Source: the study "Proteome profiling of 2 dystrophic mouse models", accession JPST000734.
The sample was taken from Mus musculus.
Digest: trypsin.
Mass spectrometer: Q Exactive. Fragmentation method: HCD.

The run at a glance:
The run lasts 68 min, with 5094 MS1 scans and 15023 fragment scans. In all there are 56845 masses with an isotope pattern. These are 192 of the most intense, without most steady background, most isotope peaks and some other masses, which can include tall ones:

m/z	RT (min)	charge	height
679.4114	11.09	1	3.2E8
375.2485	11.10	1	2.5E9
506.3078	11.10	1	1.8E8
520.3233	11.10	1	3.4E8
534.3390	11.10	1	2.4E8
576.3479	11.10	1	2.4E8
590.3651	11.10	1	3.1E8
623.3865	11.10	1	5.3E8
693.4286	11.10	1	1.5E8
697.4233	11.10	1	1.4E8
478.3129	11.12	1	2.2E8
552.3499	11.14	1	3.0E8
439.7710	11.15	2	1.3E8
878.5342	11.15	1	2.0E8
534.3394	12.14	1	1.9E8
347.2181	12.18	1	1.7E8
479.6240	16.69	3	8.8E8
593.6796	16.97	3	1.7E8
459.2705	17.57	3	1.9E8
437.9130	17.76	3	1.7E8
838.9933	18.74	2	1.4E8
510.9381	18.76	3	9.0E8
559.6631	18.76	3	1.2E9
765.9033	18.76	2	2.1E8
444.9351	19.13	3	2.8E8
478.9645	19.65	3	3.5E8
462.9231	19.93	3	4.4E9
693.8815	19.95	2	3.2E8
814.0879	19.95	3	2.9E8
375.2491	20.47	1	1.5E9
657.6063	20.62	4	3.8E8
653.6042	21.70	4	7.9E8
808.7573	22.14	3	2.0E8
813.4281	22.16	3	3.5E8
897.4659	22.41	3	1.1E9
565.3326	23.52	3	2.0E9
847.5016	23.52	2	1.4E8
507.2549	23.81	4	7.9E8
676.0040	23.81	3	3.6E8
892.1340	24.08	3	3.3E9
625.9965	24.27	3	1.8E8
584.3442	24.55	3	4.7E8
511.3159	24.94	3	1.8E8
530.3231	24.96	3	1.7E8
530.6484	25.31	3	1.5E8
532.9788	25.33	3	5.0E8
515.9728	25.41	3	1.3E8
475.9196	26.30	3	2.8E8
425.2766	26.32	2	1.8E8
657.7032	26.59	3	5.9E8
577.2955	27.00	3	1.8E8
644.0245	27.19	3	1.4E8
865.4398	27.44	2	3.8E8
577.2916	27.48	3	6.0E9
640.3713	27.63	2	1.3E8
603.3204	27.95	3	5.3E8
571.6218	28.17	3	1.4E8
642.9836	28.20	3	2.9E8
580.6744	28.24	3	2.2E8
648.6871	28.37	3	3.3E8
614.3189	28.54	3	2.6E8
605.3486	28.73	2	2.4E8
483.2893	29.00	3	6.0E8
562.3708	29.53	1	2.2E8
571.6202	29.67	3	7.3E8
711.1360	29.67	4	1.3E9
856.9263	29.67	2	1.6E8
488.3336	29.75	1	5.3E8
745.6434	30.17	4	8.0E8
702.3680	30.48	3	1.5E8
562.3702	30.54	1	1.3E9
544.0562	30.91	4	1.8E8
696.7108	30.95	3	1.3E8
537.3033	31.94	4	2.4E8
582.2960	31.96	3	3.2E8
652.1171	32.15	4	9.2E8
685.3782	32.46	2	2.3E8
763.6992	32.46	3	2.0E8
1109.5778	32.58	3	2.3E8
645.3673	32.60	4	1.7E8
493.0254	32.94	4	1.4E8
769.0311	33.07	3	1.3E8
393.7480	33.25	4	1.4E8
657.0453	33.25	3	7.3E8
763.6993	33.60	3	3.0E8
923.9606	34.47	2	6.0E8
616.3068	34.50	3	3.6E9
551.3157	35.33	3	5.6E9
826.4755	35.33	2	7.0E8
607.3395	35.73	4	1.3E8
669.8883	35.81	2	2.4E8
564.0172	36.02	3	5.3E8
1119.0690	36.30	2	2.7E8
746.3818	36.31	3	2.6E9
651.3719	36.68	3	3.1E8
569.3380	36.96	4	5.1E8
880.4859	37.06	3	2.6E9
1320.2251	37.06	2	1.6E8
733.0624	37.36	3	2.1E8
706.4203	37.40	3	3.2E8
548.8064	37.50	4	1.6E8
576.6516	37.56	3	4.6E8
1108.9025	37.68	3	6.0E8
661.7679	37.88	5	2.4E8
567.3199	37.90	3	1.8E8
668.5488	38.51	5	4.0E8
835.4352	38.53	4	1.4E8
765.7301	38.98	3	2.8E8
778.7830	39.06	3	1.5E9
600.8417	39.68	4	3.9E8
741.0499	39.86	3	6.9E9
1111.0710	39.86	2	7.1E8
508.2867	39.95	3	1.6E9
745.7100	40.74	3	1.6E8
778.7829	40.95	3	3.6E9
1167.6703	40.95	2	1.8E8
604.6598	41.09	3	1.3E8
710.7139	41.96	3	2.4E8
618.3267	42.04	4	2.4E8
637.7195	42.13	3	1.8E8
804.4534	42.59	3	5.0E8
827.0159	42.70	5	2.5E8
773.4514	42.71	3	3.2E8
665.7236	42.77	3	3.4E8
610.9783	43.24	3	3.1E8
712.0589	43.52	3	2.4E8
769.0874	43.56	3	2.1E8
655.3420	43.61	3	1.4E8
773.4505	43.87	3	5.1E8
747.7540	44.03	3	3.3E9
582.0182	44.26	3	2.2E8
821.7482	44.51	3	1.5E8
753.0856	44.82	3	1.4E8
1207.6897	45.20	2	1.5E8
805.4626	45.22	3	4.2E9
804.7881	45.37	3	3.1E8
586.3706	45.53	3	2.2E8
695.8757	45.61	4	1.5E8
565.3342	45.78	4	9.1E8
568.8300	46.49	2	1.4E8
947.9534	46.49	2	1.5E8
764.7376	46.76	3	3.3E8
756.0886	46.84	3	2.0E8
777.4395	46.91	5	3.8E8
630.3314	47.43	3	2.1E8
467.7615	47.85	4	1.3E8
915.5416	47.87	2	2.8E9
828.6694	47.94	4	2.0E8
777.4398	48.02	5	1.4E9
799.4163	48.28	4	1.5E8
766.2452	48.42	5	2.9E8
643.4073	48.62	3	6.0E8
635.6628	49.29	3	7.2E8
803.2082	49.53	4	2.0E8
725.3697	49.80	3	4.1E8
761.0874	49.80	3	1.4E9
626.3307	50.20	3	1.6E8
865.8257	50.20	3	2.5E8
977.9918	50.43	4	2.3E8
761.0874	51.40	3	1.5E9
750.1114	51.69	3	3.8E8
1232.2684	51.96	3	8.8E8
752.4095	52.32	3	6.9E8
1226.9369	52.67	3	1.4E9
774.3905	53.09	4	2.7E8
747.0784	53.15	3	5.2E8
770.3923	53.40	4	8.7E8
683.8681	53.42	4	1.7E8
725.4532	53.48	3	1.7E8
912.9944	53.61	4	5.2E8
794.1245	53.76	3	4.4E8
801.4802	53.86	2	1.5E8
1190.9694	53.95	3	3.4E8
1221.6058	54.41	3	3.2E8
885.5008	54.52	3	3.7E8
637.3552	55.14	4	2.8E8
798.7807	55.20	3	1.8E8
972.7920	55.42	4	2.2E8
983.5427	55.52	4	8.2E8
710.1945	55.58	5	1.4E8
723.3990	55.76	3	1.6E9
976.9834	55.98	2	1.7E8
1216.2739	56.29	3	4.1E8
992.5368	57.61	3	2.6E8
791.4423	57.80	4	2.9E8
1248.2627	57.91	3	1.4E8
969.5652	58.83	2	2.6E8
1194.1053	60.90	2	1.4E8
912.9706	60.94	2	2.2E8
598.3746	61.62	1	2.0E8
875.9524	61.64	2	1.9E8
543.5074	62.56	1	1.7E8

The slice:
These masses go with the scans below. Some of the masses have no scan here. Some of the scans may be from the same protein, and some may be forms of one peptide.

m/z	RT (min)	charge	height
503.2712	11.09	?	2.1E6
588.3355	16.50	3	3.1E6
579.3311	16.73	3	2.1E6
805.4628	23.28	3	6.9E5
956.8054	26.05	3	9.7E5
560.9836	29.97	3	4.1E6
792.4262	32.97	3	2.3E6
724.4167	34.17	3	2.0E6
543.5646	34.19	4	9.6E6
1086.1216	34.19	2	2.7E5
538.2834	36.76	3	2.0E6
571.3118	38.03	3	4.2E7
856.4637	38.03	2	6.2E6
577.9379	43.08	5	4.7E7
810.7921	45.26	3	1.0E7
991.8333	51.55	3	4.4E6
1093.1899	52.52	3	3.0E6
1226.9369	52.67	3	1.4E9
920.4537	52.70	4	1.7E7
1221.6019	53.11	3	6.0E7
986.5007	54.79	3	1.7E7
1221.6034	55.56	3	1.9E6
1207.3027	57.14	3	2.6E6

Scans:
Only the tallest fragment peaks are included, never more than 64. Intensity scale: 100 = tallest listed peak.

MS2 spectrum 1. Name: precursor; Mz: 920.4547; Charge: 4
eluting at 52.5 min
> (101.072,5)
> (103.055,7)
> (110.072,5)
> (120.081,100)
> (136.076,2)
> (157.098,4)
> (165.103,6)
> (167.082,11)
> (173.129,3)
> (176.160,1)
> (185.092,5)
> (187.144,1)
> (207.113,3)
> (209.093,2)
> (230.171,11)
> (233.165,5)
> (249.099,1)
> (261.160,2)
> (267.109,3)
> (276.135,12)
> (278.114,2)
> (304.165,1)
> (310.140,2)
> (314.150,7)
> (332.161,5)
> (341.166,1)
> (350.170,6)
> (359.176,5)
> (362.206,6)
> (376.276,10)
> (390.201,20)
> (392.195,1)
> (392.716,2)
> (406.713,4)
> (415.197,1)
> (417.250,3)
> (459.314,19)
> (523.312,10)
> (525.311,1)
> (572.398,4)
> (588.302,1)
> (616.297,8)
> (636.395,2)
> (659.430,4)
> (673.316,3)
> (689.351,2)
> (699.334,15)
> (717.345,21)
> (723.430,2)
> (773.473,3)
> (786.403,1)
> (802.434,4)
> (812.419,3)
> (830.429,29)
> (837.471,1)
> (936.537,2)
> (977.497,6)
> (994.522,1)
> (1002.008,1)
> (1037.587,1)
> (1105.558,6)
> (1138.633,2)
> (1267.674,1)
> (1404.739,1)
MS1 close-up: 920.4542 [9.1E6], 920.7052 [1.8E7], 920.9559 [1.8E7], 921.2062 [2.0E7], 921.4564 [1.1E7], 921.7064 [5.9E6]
Peak assignments: 376.276: y1 +K(tmt), 523.312: y2 +M(ox), 636.395: y3 +I, 723.430: y4 +S, 837.471: y5 +N, 390.201: b1 +(tmt)-C(cam), 616.297: b3 +PE, 717.345: b4 +T, 830.429: b5 +L, 977.497: b6 +F, 1105.558: b7 +Q, 459.314: y2-CH4SO, 572.398: y3-CH4SO, 659.430: y4-CH4SO, 773.473: y5-CH4SO, 936.537: y6-CH4SO, 1037.587: y7-CH4SO, 1138.633: y8-CH4SO, 1267.674: y9-CH4SO, 1404.739: y10-CH4SO, 699.334: b4-H2O, 812.419: b5-H2O, 362.206: a1, 588.302: a3, 689.351: a4, 802.434: a5, 157.098: internal PS-CO, 167.082: internal PS-H2O, 185.092: internal PS, 233.165: internal LF-CO, 249.099: internal HE-H2O, 261.160: internal LF, 267.109: internal HE, 276.135: internal FQ, 278.114: internal YN, 314.150: internal PSF-H2O, 332.161: internal PSF, 101.072: imm(Q), 110.072: imm(H), 120.081: imm(F), 136.076: imm(Y), 230.171: cleaved tag
Likeliest peptide: (tmt)-C(cam)PETLFQPSFIGM(ox)ESAGIHETTYNSIM(ox)K(tmt) 90%
Protein: Actin, alpha skeletal muscle (Acta1, P68134) (or a close relative)

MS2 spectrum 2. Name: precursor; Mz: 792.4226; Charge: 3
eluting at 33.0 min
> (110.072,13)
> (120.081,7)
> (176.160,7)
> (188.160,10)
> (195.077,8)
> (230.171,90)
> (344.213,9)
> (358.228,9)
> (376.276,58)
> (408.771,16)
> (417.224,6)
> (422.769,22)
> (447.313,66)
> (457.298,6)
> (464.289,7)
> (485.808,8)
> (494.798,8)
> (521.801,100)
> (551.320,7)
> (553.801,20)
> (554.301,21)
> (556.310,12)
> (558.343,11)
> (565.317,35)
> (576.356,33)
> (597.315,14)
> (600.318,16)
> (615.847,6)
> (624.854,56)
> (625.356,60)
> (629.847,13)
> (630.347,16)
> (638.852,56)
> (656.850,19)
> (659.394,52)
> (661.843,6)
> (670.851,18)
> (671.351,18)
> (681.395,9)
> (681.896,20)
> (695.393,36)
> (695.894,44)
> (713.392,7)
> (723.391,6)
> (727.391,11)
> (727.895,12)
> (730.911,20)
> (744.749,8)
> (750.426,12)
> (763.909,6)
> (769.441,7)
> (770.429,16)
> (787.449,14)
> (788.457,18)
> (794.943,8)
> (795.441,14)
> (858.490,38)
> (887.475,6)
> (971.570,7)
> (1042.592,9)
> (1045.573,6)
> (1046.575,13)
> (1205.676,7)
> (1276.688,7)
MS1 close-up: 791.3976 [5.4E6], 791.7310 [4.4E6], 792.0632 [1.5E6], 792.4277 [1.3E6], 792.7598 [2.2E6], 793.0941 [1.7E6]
Peak assignments: 376.276: y1 +K(tmt), 447.313: y2 +A, 576.356: y3 +E, 723.391: y4 +M(ox), 358.228: b1 +(tmt)-Q, 422.769: b3 2+ +K(tmt)E, 553.801: b5 2+ +M(ox)D, 597.315: b6 2+ +S, 670.851: b7 2+ +F, 727.391: b8 2+ +L, 558.343: y3-H2O, 659.394: y4-CH4SO, 787.449: y5-CH4SO, 417.224: y5-H2O 2+, 858.490: y6-CH4SO, 971.570: y7-CH4SO, 1205.676: y9-CH4SO, 1042.592: b5-CH4SO, 1276.688: b7-CH4SO, 661.843: b7-H2O 2+, 120.081: imm(F), 230.171: cleaved tag, 554.301: b5 2+ isotope, 671.351: b7 2+ isotope, 727.895: b8 2+ isotope
Likeliest peptide: (tmt)-QK(tmt)EM(ox)DSFLAQM(ox)EAK(tmt) 99%
Protein: DnaJ homolog subfamily C member 9 (Dnajc9, Q91WN1)

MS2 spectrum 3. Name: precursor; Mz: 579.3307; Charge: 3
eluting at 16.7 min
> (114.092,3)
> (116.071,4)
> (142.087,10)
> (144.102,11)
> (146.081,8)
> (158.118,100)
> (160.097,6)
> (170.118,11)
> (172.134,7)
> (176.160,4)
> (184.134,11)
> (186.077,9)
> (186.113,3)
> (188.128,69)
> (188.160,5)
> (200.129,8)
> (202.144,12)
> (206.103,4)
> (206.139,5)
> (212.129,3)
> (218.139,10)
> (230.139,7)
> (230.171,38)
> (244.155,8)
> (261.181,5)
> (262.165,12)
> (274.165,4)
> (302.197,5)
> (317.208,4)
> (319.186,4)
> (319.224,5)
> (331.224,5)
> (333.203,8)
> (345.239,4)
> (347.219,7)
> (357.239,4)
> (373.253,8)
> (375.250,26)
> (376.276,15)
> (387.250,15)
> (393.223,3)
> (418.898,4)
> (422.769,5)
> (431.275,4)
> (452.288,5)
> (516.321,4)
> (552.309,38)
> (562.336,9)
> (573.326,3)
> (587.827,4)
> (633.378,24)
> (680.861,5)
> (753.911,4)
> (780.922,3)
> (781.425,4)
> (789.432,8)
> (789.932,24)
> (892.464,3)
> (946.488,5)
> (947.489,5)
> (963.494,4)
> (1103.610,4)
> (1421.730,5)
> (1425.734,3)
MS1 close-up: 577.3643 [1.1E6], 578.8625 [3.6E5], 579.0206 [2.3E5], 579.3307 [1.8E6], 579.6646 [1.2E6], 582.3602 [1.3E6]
Peak assignments: 376.276: y1 +K(tmt), 562.336: y3 +GE, 633.378: y4 +A, 892.464: y7 +SGD, 963.494: y8 +A, 387.250: b3 2+ +(tmt)-GK(tmt)E, 422.769: b4 2+ +A, 1103.610: b7 +SGD, 552.309: b7 2+, 587.827: b8 2+ +A, 680.861: b10 2+ +GE, 244.155: y2-H2O 2+, 573.326: prec-H2O 3+, 230.171: cleaved tag
Likeliest peptide: (tmt)-GK(tmt)EASGDAGEK(tmt) 95%
Protein: Nucleolar RNA helicase 2 (Ddx21, Q9JIK5)

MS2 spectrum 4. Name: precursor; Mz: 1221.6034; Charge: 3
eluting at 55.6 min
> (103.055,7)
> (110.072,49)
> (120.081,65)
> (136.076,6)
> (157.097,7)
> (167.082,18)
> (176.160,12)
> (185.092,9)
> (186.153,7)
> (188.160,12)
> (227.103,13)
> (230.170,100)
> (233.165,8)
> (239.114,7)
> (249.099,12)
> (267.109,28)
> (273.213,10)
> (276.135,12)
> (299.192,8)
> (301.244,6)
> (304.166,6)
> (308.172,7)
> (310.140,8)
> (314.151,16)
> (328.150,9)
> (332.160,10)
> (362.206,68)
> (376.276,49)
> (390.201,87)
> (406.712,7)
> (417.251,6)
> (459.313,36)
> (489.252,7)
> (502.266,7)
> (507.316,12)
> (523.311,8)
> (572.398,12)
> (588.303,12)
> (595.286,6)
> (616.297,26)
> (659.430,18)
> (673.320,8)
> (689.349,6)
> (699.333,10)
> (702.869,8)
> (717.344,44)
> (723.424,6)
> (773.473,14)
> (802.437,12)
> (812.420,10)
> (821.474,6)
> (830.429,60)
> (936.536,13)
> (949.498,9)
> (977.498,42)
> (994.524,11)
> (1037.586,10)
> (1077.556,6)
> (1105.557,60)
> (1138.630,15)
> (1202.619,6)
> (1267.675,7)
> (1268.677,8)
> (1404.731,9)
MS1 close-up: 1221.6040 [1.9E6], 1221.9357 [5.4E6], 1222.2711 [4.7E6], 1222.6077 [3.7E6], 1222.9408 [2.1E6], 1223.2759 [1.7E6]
Against scan 1, the neutral mass is about 16.00 Da lighter. The peaks in common include scan 1's b3, b4, b5, b6, b7, y1, y2 and y4.
Peak assignments: 376.276: y1 +K(tmt), 523.311: y2 +M(ox), 723.424: y4 +SI, 390.201: b1 +(tmt)-C(cam), 616.297: b3 +PE, 717.344: b4 +T, 830.429: b5 +L, 977.498: b6 +F, 1105.557: b7 +Q, 1202.619: b8 +P, 459.313: y2-CH4SO, 572.398: y3-CH4SO, 659.430: y4-CH4SO, 773.473: y5-CH4SO, 936.536: y6-CH4SO, 1037.586: y7-CH4SO, 1138.630: y8-CH4SO, 1267.675: y9-CH4SO, 1404.731: y10-CH4SO, 699.333: b4-H2O, 812.420: b5-H2O, 362.206: a1, 588.303: a3, 689.349: a4, 802.437: a5, 949.498: a6, 1077.556: a7, 157.097: internal PS-CO, 167.082: internal PS-H2O, 185.092: internal PS, 227.103: internal PE, 239.114: internal HE-CO, 249.099: internal HE-H2O, 267.109: internal HE, 276.135: internal FQ, 308.172: internal GIH, 310.140: internal PET-H2O, 314.151: internal PSF-H2O, 328.150: internal PET, 332.160: internal PSF, 502.266: internal PSFIG, 110.072: imm(H), 120.081: imm(F), 136.076: imm(Y), 230.170: cleaved tag, 1268.677: y9-CH4SO isotope
Likeliest peptide: (tmt)-C(cam)PETLFQPSFIGMESAGIHETTYNSIM(ox)K(tmt) 80% / (tmt)-C(cam)PETLFQPSFIGM(ox)ESAGIHETTYNSIMK(tmt) 10%
Protein: Actin, alpha skeletal muscle (Acta1, P68134) (or a close relative)

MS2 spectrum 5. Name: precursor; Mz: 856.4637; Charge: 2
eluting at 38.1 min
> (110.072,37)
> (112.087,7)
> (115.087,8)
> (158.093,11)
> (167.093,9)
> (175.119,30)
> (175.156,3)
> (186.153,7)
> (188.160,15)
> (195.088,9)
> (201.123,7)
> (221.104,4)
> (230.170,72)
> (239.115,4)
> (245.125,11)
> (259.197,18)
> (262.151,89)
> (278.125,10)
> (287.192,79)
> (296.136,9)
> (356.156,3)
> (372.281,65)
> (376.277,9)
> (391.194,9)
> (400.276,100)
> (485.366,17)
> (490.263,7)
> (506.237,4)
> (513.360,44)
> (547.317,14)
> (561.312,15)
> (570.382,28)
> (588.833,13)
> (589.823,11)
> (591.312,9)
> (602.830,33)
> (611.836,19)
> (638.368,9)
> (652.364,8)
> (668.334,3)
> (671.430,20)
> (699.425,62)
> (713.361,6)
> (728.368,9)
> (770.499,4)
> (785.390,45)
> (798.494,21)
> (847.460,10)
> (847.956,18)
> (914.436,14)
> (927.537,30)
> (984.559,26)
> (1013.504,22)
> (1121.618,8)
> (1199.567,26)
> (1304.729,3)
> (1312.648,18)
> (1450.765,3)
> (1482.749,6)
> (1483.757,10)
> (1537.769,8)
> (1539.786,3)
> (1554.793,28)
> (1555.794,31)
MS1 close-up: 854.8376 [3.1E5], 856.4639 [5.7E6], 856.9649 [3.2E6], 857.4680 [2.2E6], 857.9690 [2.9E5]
Peak assignments: 175.119: y1 +R, 262.151: y2 +S, 391.194: y3 +E, 490.263: y4 +V, 591.312: y5 +T, 728.368: y6 +H, 785.390: y7 +G, 914.436: y8 +E, 1013.504: y9 +V, 1199.567: y11 +GE, 1312.648: y12 +L, 287.192: b1 +(tmt)-G, 400.276: b2 +L, 513.360: b3 +L, 570.382: b4 +G, 699.425: b5 +E, 798.494: b6 +V, 927.537: b7 +E, 984.559: b8 +G, 1121.618: b9 +H, 561.312: b9 2+, 611.836: b10 2+ +T, 1450.765: b12 +VE, 158.093: y1-NH3, 245.125: y2-NH3, 602.830: b10-H2O 2+, 652.364: b11-H2O 2+, 259.197: a1, 372.281: a2, 485.366: a3, 671.430: a5, 770.499: a6, 847.460: prec-H2O 2+, 847.956: prec-NH3 2+, 167.093: internal GH-CO, 195.088: internal GH, 201.123: internal TV, 221.104: internal HT-H2O, 239.115: internal HT, 278.125: internal GHT-H2O, 296.136: internal GHT, 110.072: imm(H), 112.087: imm(R-NH3), 230.170: cleaved tag
Likeliest peptide: (tmt)-GLLGEVEGHTVESR 99%
Protein: Alpha-protein kinase 3 (Alpk3, Q924C5)

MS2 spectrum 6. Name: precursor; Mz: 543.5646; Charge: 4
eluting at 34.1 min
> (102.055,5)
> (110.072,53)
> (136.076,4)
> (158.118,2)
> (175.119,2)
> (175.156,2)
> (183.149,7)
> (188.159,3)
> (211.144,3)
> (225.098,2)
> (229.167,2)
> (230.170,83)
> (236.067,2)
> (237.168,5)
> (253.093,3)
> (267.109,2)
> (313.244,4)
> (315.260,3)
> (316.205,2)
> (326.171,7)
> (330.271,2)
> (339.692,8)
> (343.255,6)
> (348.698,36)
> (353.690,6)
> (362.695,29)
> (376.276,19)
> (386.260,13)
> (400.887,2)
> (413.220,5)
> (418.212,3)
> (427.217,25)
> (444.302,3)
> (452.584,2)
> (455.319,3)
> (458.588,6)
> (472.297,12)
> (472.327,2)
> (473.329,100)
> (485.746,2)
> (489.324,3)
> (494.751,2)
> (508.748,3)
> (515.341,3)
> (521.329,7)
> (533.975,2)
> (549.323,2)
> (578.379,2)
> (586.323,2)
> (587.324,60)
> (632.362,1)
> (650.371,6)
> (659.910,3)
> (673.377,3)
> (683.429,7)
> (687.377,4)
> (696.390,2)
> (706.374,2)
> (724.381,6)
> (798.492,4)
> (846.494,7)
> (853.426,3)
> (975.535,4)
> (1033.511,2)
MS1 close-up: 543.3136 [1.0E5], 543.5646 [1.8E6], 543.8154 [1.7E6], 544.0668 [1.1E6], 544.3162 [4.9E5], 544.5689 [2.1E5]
Peak assignments: 376.276: y1 +K(tmt), 473.329: y2 +P, 237.168: y2 2+, 798.492: y5 +PLD, 578.379: y6 2+ +K(tmt), 659.910: y7 2+ +Y, 343.255: b1 +(tmt)-L, 472.297: b2 +E, 587.324: b3 +D, 724.381: b4 +H, 362.695: b4 2+, 853.426: b5 +E, 427.217: b5 2+, 508.748: b6 2+ +Y, 687.377: b7 2+ +K(tmt), 458.588: b7 3+, 455.319: y2-H2O, 683.429: y4-H2O, 706.374: b4-H2O, 353.690: b4-H2O 2+, 418.212: b5-H2O 2+, 315.260: a1, 444.302: a2, 696.390: a4, 183.149: internal PL-CO, 211.144: internal PL, 225.098: internal DH-CO, 253.093: internal DH, 267.109: internal HE, 326.171: internal PLD, 521.329: internal YK(tmt), 632.362: internal EYK(tmt)-H2O, 650.371: internal EYK(tmt), 102.055: imm(E), 110.072: imm(H), 136.076: imm(Y), 230.170: cleaved tag
Likeliest peptide: (tmt)-LEDHEYK(tmt)PLDPK(tmt) 99%
Protein: Calcium homeostasis endoplasmic reticulum protein (Cherp, Q8CGZ0)

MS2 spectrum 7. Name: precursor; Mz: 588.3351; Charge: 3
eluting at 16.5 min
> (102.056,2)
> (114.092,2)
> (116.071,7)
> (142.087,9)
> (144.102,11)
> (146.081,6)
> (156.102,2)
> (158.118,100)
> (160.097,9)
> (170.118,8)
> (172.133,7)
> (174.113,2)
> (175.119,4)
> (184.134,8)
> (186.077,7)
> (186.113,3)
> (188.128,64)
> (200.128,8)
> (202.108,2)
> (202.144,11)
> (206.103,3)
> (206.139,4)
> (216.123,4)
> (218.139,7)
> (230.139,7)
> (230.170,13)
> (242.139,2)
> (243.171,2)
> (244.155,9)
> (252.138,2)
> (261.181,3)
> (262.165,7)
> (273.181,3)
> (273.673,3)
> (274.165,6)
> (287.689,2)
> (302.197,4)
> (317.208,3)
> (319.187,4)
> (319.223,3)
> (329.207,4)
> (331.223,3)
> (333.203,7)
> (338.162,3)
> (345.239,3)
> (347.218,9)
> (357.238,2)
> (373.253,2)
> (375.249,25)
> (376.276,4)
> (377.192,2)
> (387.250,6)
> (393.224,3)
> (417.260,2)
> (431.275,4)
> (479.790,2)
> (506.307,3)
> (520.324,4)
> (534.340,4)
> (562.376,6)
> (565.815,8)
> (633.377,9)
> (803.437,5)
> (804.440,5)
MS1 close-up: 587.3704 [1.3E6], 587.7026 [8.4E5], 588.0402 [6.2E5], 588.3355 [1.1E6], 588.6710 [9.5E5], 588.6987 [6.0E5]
Peak assignments: 376.276: y1 +K(tmt), 633.377: y4 +AGE, 387.250: b3 2+ +(tmt)-GK(tmt)E, 479.790: b5 2+ +AN, 565.815: b7 2+ +GD, 244.155: y2-H2O 2+, 102.056: imm(E), 230.170: cleaved tag
Likeliest peptide: (tmt)-GK(tmt)EANGDAGEK(tmt) 90%
Protein: Nucleolar RNA helicase 2 (Ddx21, Q9JIK5)

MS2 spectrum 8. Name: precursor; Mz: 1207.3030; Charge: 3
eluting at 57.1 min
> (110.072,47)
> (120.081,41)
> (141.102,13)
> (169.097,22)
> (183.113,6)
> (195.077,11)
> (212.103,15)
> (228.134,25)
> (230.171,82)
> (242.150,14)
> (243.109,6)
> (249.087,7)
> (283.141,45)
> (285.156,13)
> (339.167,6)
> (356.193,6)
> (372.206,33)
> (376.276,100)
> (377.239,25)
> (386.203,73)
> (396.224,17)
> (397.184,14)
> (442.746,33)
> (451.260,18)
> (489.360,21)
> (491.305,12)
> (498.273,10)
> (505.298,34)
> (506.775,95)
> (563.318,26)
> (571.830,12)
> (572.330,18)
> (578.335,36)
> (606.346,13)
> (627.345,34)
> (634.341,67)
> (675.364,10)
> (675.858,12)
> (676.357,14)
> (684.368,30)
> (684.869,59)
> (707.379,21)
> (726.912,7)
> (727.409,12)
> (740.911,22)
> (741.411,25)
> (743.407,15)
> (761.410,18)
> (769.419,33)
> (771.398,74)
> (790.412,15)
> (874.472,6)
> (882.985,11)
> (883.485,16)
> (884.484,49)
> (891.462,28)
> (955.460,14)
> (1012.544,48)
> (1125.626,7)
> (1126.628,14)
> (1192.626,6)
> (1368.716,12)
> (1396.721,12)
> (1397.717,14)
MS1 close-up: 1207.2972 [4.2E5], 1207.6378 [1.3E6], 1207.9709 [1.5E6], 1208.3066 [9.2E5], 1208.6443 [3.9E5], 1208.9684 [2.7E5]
Peak assignments: 376.276: y1 +K(tmt), 491.305: y2 +D, 578.335: y3 +S, 707.379: y4 +E, 955.460: y6 +TM(ox), 1368.716: y23 2+, 377.239: b1 +(tmt)-F, 505.298: b2 +Q, 634.341: b3 +E, 771.398: b4 +H, 386.203: b4 2+, 884.484: b5 +L, 442.746: b5 2+, 1012.544: b6 +Q, 506.775: b6 2+, 1125.626: b7 +L, 563.318: b7 2+, 627.345: b8 2+ +Q, 684.368: b9 2+ +N, 740.911: b10 2+ +L, 769.419: b11 2+ +G, 882.985: b13 2+ +IN, 790.412: y5-CH4SO, 891.462: y6-CH4SO, 1192.626: y9-CH4SO, 1396.721: y11-CH4SO, 675.364: b9-H2O 2+, 675.858: b9-NH3 2+, 874.472: b13-NH3 2+, 606.346: a3, 743.407: a4, 141.102: internal PA-CO, 169.097: internal PA, 212.103: internal NP, 228.134: internal NL, 242.150: internal LQ, 243.109: internal QN, 283.141: internal NPA, 285.156: internal NLG, 356.193: internal LQN, 396.224: internal INPA, 397.184: internal NPAN, 110.072: imm(H), 120.081: imm(F), 230.171: cleaved tag, 676.357: b9-NH3 2+ isotope, 741.411: b10 2+ isotope, 883.485: b13 2+ isotope, 1397.717: y11-CH4SO isotope
Likeliest peptide: (tmt)-FQEHLQLQNLGINPANIGFSTLTM(ox)ESDK(tmt) 99%
Protein: Clathrin heavy chain 1 (Cltc, Q68FD5)

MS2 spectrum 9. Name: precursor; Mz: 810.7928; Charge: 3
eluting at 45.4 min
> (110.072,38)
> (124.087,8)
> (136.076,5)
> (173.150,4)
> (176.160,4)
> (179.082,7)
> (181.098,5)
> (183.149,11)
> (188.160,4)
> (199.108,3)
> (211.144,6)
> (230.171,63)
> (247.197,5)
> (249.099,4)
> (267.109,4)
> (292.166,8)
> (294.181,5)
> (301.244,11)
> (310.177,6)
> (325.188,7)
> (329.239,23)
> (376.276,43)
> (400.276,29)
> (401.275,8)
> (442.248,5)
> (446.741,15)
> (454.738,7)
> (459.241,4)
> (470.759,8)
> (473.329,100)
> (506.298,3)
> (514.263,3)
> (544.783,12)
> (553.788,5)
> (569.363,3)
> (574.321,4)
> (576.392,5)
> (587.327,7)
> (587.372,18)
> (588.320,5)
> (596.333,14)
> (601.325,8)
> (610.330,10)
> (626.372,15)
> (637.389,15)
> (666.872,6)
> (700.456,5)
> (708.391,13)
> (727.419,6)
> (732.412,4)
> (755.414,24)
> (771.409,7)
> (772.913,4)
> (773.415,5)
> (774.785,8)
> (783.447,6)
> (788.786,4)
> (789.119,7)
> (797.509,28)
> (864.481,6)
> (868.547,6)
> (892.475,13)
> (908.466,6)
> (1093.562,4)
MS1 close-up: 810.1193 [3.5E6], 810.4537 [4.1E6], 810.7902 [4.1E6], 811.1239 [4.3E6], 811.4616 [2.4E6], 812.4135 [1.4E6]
Peak assignments: 376.276: y1 +K(tmt), 473.329: y2 +P, 587.372: y3 +N, 700.456: y4 +L, 797.509: y5 +P, 868.547: y6 +A, 329.239: b1 +(tmt)-V, 400.276: b2 +A, 626.372: b4 +PE, 755.414: b5 +E, 892.475: b6 +H, 446.741: b6 2+, 553.788: b8 2+ +P(ox)T, 610.330: b9 2+ +L, 666.872: b10 2+ +L, 569.363: y3-H2O, 544.783: b8-H2O 2+, 601.325: b9-H2O 2+, 708.391: b11-H2O 2+, 772.913: b12-H2O 2+, 301.244: a1, 727.419: a5, 864.481: a6, 183.149: internal PL-CO, 211.144: internal PL, 249.099: internal EH-H2O, 267.109: internal EH, 325.188: internal PLN, 110.072: imm(H), 230.171: cleaved tag, 773.415: b12-H2O 2+ isotope
Likeliest peptide: (tmt)-VAPEEHP(ox)TLLTEAPLNPK(tmt) 65% / (tmt)-VAPEEH(ox)PTLLTEAPLNPK(tmt) 5%
Protein: Actin, alpha skeletal muscle (Acta1, P68134) (or a close relative), if the peptide is right

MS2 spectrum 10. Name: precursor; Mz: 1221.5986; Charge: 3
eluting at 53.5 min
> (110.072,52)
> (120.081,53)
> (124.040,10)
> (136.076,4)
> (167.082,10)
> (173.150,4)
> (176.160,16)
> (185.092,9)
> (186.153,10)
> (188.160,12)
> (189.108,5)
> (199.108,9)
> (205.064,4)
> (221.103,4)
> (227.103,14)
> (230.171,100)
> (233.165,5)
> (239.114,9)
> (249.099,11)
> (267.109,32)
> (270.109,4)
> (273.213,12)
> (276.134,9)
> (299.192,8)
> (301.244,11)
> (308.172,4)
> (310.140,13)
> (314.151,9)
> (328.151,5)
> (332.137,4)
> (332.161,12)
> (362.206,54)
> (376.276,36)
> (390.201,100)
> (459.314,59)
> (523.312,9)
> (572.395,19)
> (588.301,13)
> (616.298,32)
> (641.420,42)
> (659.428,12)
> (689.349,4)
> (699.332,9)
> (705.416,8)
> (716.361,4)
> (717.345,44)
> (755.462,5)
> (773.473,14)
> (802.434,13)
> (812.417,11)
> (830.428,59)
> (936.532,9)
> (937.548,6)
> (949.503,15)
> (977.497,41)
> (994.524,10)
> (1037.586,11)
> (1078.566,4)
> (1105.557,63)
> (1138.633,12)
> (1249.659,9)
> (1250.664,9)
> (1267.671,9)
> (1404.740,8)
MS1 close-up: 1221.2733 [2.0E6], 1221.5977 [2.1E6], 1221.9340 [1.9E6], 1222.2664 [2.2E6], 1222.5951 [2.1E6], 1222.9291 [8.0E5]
Against scan 1, this peptide measures about 16.02 Da lighter. Recurring here: scan 1's b1, b3, b4, b5, b6, b7, y1 and y2.
Peak assignments: 376.276: y1 +K(tmt), 523.312: y2 +M(ox), 390.201: b1 +(tmt)-C(cam), 616.298: b3 +PE, 717.345: b4 +T, 830.428: b5 +L, 977.497: b6 +F, 1105.557: b7 +Q, 459.314: y2-CH4SO, 572.395: y3-CH4SO, 659.428: y4-CH4SO, 705.416: y4-H2O, 773.473: y5-CH4SO, 936.532: y6-CH4SO, 1037.586: y7-CH4SO, 1138.633: y8-CH4SO, 1267.671: y9-CH4SO, 1404.740: y10-CH4SO, 699.332: b4-H2O, 812.417: b5-H2O, 362.206: a1, 588.301: a3, 689.349: a4, 802.434: a5, 949.503: a6, 167.082: internal PS-H2O, 185.092: internal PS, 199.108: internal PE-CO, 227.103: internal PE, 239.114: internal HE-CO, 249.099: internal HE-H2O, 267.109: internal HE, 276.134: internal FQ, 308.172: internal GIH, 310.140: internal PET-H2O, 314.151: internal PSF-H2O, 328.151: internal PET, 332.161: internal PSF, 716.361: internal PETLFQ, 110.072: imm(H), 120.081: imm(F), 136.076: imm(Y), 230.171: cleaved tag
Likeliest peptide: (tmt)-C(cam)PETLFQPSFIGMESAGIHETTYNSIM(ox)K(tmt) 90%
Protein: Actin, alpha skeletal muscle (Acta1, P68134) (or a close relative)

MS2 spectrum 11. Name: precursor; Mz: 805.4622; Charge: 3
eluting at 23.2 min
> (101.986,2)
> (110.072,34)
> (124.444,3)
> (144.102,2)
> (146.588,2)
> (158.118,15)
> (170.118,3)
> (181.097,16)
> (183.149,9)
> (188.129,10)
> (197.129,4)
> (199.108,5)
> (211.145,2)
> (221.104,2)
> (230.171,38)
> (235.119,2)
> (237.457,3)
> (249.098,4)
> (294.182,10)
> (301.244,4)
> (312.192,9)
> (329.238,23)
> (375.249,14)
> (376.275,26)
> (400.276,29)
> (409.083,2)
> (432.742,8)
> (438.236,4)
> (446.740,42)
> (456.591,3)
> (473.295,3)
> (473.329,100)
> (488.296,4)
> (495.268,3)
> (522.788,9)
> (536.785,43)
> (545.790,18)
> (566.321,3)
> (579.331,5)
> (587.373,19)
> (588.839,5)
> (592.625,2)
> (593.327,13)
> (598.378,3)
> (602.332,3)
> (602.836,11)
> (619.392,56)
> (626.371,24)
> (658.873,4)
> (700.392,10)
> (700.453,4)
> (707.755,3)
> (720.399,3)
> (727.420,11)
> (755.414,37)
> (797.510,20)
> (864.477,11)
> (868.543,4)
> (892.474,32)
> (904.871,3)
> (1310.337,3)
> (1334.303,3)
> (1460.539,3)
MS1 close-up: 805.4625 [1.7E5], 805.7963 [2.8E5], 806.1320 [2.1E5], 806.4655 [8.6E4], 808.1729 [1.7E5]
Peak assignments: 376.275: y1 +K(tmt), 473.329: y2 +P, 587.373: y3 +N, 700.453: y4 +L, 797.510: y5 +P, 868.543: y6 +A, 329.238: b1 +(tmt)-V, 400.276: b2 +A, 626.371: b4 +PE, 755.414: b5 +E, 892.474: b6 +H, 446.740: b6 2+, 495.268: b7 2+ +P, 545.790: b8 2+ +T, 602.332: b9 2+ +L, 658.873: b10 2+ +L, 536.785: b8-H2O 2+, 593.327: b9-H2O 2+, 700.392: b11-H2O 2+, 301.244: a1, 598.378: a4, 727.420: a5, 864.477: a6, 181.097: internal PT-H2O, 183.149: internal PL-CO, 199.108: internal PT, 211.145: internal PL, 235.119: internal HP, 294.182: internal PTL-H2O, 312.192: internal PTL, 110.072: imm(H), 230.171: cleaved tag
Likeliest peptide: (tmt)-VAPEEHPTLLTEAPLNPK(tmt) 99%
Protein: Actin, alpha skeletal muscle (Acta1, P68134) (or a close relative)

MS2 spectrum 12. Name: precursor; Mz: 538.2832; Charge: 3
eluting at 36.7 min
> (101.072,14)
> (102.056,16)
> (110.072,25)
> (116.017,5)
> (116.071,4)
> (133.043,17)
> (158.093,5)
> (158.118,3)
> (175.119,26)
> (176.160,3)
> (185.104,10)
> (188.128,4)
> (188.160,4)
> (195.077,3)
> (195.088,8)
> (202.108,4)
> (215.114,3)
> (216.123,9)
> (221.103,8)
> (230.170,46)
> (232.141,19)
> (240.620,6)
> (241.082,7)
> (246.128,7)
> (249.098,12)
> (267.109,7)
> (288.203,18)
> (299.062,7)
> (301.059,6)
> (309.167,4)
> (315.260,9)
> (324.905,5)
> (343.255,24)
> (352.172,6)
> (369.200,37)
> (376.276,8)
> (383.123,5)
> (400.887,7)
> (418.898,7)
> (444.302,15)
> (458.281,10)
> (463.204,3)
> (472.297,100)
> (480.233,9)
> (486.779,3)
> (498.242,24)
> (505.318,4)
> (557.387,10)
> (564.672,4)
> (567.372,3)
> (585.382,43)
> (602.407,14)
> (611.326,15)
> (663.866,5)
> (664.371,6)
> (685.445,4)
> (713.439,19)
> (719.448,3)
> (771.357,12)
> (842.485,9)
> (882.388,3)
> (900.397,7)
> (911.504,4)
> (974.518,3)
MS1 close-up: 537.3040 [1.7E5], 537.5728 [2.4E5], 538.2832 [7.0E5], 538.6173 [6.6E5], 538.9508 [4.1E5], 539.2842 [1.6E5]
Peak assignments: 175.119: y1 +R, 232.141: y2 +G, 369.200: y3 +H, 185.104: y3 2+, 498.242: y4 +E, 611.326: y5 +L, 771.357: y6 +C(cam), 900.397: y7 +E, 343.255: b1 +(tmt)-L, 472.297: b2 +E, 585.382: b3 +L, 713.439: b4 +Q, 842.485: b5 +E, 158.093: y1-NH3, 215.114: y2-NH3, 352.172: y3-NH3, 480.233: y4-H2O, 240.620: y4-H2O 2+, 882.388: y7-H2O, 567.372: b3-H2O, 315.260: a1, 444.302: a2, 557.387: a3, 685.445: a4, 195.088: internal HG, 249.098: internal EH-H2O, 267.109: internal EH, 101.072: imm(Q), 102.056: imm(E), 110.072: imm(H), 133.043: imm(C(cam)), 230.170: cleaved tag
Likeliest peptide: (tmt)-LELQEC(cam)LEHGR 99%
Protein: DNA (cytosine-5)-methyltransferase 3A (Dnmt3a, O88508)

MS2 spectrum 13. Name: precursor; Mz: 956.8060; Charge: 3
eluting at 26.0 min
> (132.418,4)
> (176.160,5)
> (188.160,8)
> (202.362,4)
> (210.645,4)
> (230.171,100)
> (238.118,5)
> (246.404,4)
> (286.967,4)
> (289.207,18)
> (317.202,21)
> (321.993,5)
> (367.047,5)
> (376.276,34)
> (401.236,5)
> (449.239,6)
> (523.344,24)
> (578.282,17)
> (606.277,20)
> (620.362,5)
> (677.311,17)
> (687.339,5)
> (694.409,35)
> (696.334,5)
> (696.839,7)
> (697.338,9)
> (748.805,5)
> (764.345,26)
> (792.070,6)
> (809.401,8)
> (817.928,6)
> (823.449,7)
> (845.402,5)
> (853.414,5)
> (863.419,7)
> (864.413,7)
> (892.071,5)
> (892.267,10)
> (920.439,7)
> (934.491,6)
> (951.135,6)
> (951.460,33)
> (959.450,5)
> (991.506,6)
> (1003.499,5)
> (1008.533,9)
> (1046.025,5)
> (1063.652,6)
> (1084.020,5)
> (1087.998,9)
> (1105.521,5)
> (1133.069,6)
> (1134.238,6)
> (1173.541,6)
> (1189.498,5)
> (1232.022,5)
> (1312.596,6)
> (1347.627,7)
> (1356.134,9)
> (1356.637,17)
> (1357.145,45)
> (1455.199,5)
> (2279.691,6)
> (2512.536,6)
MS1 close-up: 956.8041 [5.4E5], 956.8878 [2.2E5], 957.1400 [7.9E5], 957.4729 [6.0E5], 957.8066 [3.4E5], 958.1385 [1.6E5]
Peak assignments: 376.276: y1 +K(tmt), 523.344: y2 +F, 694.409: y4 +GN, 823.449: y5 +E, 1008.533: y7 +GQ, 817.928: y13 2+, 1003.499: y17 2+, 317.202: b1 +(tmt)-S, 606.277: b3 +C(cam)E, 677.311: b4 +A, 764.345: b5 +S, 863.419: b6 +V, 920.439: b7 +G, 1105.521: b9 +QG, 959.450: b17 2+, 1087.998: b19 2+ +QE, 1173.541: b21 2+ +GN, 620.362: y3-NH3, 934.491: y6-NH3, 991.506: y7-NH3, 845.402: b6-H2O, 289.207: a1, 449.239: a2, 578.282: a3, 951.135: prec-NH3 3+, 230.171: cleaved tag
Likeliest peptide: (tmt)-SC(cam)EASVGQGERPSASQGQEGNFK(tmt) 99%
Protein: GTPase IMAP family member 8 (Gimap8, Q75N62)

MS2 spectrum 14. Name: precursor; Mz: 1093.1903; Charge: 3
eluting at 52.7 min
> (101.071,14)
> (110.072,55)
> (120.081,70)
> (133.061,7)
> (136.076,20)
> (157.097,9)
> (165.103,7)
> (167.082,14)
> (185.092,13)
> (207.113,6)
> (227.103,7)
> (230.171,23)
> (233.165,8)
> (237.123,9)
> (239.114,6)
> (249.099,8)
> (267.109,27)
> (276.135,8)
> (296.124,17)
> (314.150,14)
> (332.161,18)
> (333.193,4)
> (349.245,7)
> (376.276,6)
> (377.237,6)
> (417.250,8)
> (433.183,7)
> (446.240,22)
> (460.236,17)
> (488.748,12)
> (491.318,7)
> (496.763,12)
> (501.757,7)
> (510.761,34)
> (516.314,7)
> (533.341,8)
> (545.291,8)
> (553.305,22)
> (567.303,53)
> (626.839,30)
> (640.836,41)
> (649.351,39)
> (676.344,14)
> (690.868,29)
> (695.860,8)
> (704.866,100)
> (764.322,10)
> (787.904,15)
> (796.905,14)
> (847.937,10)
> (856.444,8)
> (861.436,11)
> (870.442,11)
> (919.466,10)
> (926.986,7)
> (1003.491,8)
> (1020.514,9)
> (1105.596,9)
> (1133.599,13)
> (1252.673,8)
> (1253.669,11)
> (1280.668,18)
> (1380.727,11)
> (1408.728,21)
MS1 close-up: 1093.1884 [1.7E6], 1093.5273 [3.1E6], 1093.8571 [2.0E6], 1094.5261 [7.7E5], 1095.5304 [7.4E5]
Peak assignments: 133.061: y1 +N, 296.124: y2 +Y, 764.322: y6, 377.237: b1 +(tmt)-F, 533.341: b2 +R, 919.466: b5 +C(cam)PE, 460.236: b5 2+, 1020.514: b6 +T, 510.761: b6 2+, 1133.599: b7 +L, 567.303: b7 2+, 1280.668: b8 +F, 640.836: b8 2+, 1408.728: b9 +Q, 704.866: b9 2+, 796.905: b11 2+ +PS, 870.442: b12 2+ +F, 926.986: b13 2+ +I, 516.314: b2-NH3, 676.344: b3-NH3, 1003.491: b6-NH3, 501.757: b6-H2O 2+, 695.860: b9-H2O 2+, 787.904: b11-H2O 2+, 861.436: b12-H2O 2+, 349.245: a1, 1252.673: a8, 1380.727: a9, 157.097: internal PS-CO, 167.082: internal PS-H2O, 185.092: internal PS, 227.103: internal PE, 239.114: internal HE-CO, 249.099: internal HE-H2O, 267.109: internal HE, 276.135: internal FQ, 314.150: internal PSF-H2O, 332.161: internal PSF, 101.071: imm(Q), 110.072: imm(H), 120.081: imm(F), 136.076: imm(Y), 230.171: cleaved tag, 1253.669: a8 isotope
Likeliest peptide: (tmt)-FRC(cam)PETLFQPSFIGM(ox)ESAGIHETTYN 99%
Protein: Actin, alpha skeletal muscle (Acta1, P68134) (or a close relative)

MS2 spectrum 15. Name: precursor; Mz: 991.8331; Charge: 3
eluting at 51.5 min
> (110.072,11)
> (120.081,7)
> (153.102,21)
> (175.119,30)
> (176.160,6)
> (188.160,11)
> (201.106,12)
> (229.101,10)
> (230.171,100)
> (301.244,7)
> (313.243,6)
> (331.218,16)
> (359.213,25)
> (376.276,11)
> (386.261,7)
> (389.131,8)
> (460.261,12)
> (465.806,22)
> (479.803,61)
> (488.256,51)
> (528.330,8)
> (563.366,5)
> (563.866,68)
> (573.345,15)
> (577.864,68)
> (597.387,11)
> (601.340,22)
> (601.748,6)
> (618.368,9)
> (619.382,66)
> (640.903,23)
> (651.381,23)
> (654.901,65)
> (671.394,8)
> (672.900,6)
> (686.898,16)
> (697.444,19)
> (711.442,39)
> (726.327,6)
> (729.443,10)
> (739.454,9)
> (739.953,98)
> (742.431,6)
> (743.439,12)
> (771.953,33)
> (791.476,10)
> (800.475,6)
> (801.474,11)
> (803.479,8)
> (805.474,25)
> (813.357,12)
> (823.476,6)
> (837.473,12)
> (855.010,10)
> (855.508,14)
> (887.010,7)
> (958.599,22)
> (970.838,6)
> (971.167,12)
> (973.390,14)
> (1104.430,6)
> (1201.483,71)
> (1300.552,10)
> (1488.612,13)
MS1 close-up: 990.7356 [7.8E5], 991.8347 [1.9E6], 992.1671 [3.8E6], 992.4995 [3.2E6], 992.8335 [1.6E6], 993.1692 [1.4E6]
Peak assignments: 175.119: y1 +R, 726.327: y5, 813.357: y6 +S, 973.390: y7 +C(cam), 1104.430: y8 +M, 1201.483: y9 +P, 1300.552: y10 +V, 1488.612: y12 +GM, 359.213: b1 +(tmt)-E, 488.256: b2 +E, 601.340: b3 +I, 958.599: b4 +K(tmt), 479.803: b4 2+, 528.330: b5 2+ +P, 577.864: b6 2+ +V, 651.381: b7 2+ +M(ox), 686.898: b8 2+ +A, 743.439: b9 2+ +L, 771.953: b10 2+ +G, 837.473: b11 2+ +M, 887.010: b12 2+ +V, 331.218: a1, 460.261: a2, 573.345: a3, 201.106: internal PM-CO, 229.101: internal PM, 389.131: internal PMC(cam), 697.444: internal EIK(tmt)P, 230.171: cleaved tag
Likeliest peptide: (tmt)-EEIK(tmt)PVM(ox)ALGMVPMC(cam)SYQMER 99%
Protein: Carnitine O-palmitoyltransferase 1, muscle isoform (Cpt1b, Q924X2)

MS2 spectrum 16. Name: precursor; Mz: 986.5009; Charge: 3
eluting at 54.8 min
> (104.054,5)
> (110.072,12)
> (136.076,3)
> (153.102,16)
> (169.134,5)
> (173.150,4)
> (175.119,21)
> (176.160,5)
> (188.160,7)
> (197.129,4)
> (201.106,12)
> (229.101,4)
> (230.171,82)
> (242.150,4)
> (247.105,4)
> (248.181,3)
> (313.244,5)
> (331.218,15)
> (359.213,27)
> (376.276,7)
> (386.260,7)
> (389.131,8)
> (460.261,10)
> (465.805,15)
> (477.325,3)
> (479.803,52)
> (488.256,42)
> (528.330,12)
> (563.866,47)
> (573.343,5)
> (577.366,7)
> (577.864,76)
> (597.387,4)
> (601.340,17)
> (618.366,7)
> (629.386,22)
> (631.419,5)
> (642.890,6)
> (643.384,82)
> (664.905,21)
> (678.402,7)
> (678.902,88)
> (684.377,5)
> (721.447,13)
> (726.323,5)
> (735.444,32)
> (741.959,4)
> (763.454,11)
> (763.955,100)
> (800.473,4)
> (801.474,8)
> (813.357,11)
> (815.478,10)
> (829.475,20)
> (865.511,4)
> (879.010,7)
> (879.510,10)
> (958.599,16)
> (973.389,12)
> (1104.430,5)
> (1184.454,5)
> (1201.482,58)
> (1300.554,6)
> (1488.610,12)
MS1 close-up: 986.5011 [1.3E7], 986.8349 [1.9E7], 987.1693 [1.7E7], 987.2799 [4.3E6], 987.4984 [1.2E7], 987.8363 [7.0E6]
Compared with scan 15, this peptide measures about 16.00 Da lighter. Recurring here: scan 15's y1, y5, y6, y7, y8, y9, y10 and y12. Moved by the same mass, divided by the ion's charge: that scan's b7 2+ to 643.384, b8 2+ to 678.902, b9 2+ to 735.444, b10 2+ to 763.955, b11 2+ to 829.475.
Peak assignments: 175.119: y1 +R, 726.323: y5, 813.357: y6 +S, 973.389: y7 +C(cam), 1104.430: y8 +M, 1201.482: y9 +P, 1300.554: y10 +V, 1488.610: y12 +GM, 359.213: b1 +(tmt)-E, 488.256: b2 +E, 601.340: b3 +I, 958.599: b4 +K(tmt), 479.803: b4 2+, 528.330: b5 2+ +P, 577.864: b6 2+ +V, 643.384: b7 2+ +M, 678.902: b8 2+ +A, 735.444: b9 2+ +L, 763.955: b10 2+ +G, 829.475: b11 2+ +M, 879.010: b12 2+ +V, 1184.454: y9-NH3, 331.218: a1, 460.261: a2, 573.343: a3, 169.134: internal PV-CO, 197.129: internal PV, 201.106: internal PM-CO, 229.101: internal PM, 242.150: internal ALG, 389.131: internal PMC(cam), 104.054: imm(M), 136.076: imm(Y), 230.171: cleaved tag, 879.510: b12 2+ isotope
Likeliest peptide: (tmt)-EEIK(tmt)PVMALGMVPMC(cam)SYQMER 99%
Protein: Carnitine O-palmitoyltransferase 1, muscle isoform (Cpt1b, Q924X2)

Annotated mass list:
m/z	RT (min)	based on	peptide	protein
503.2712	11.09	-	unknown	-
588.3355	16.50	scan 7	(tmt)-GK(tmt)EANGDAGEK(tmt)	Ddx21
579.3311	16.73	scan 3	(tmt)-GK(tmt)EASGDAGEK(tmt)	Ddx21
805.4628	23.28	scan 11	(tmt)-VAPEEHPTLLTEAPLNPK(tmt)	Acta1 (or a close relative)
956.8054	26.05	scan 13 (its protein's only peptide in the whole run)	(tmt)-SC(cam)EASVGQGERPSASQGQEGNFK(tmt)	Gimap8 (rests on one peptide)
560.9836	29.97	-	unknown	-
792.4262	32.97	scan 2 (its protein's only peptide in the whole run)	(tmt)-QK(tmt)EM(ox)DSFLAQM(ox)EAK(tmt)	Dnajc9 (rests on one peptide)
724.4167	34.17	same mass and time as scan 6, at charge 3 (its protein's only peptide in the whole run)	(tmt)-LEDHEYK(tmt)PLDPK(tmt)	Cherp (rests on one peptide)
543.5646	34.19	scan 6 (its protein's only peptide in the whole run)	(tmt)-LEDHEYK(tmt)PLDPK(tmt)	Cherp (rests on one peptide)
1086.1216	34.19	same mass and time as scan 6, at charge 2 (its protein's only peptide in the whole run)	(tmt)-LEDHEYK(tmt)PLDPK(tmt)	Cherp (rests on one peptide)
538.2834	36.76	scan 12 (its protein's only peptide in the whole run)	(tmt)-LELQEC(cam)LEHGR	Dnmt3a (rests on one peptide)
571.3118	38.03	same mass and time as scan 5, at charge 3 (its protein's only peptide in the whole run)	(tmt)-GLLGEVEGHTVESR	Alpk3 (rests on one peptide)
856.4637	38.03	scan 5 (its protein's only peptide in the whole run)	(tmt)-GLLGEVEGHTVESR	Alpk3 (rests on one peptide)
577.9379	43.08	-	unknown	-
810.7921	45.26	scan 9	(tmt)-VAPEEHP(ox)TLLTEAPLNPK(tmt) (uncertain)	Acta1 (or a close relative), if the peptide is right
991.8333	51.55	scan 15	(tmt)-EEIK(tmt)PVM(ox)ALGMVPMC(cam)SYQMER	Cpt1b
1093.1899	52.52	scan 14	(tmt)-FRC(cam)PETLFQPSFIGM(ox)ESAGIHETTYN	Acta1 (or a close relative)
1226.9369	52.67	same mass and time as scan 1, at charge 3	(tmt)-C(cam)PETLFQPSFIGM(ox)ESAGIHETTYNSIM(ox)K(tmt)	Acta1 (or a close relative)
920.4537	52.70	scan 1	(tmt)-C(cam)PETLFQPSFIGM(ox)ESAGIHETTYNSIM(ox)K(tmt)	Acta1 (or a close relative)
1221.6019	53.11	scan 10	(tmt)-C(cam)PETLFQPSFIGMESAGIHETTYNSIM(ox)K(tmt)	Acta1 (or a close relative)
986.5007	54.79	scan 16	(tmt)-EEIK(tmt)PVMALGMVPMC(cam)SYQMER	Cpt1b
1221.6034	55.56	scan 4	(tmt)-C(cam)PETLFQPSFIGMESAGIHETTYNSIM(ox)K(tmt) (site uncertain)	Acta1 (or a close relative)
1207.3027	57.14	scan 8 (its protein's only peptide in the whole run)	(tmt)-FQEHLQLQNLGINPANIGFSTLTM(ox)ESDK(tmt)	Cltc (rests on one peptide)

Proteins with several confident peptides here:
- Scans 1, 4, 10, 11 and 14: 3 peptides of Actin, alpha skeletal muscle (Acta1, P68134). These scans cover residues 98-115 and 257-286 of its 377 residues. Each could also come from a close relative. Scan 9 may belong here too.
- Scans 3 and 7: 2 peptides of Nucleolar RNA helicase 2 (Ddx21, Q9JIK5). These scans cover residues 133-143 and 207-217 of its 851 residues.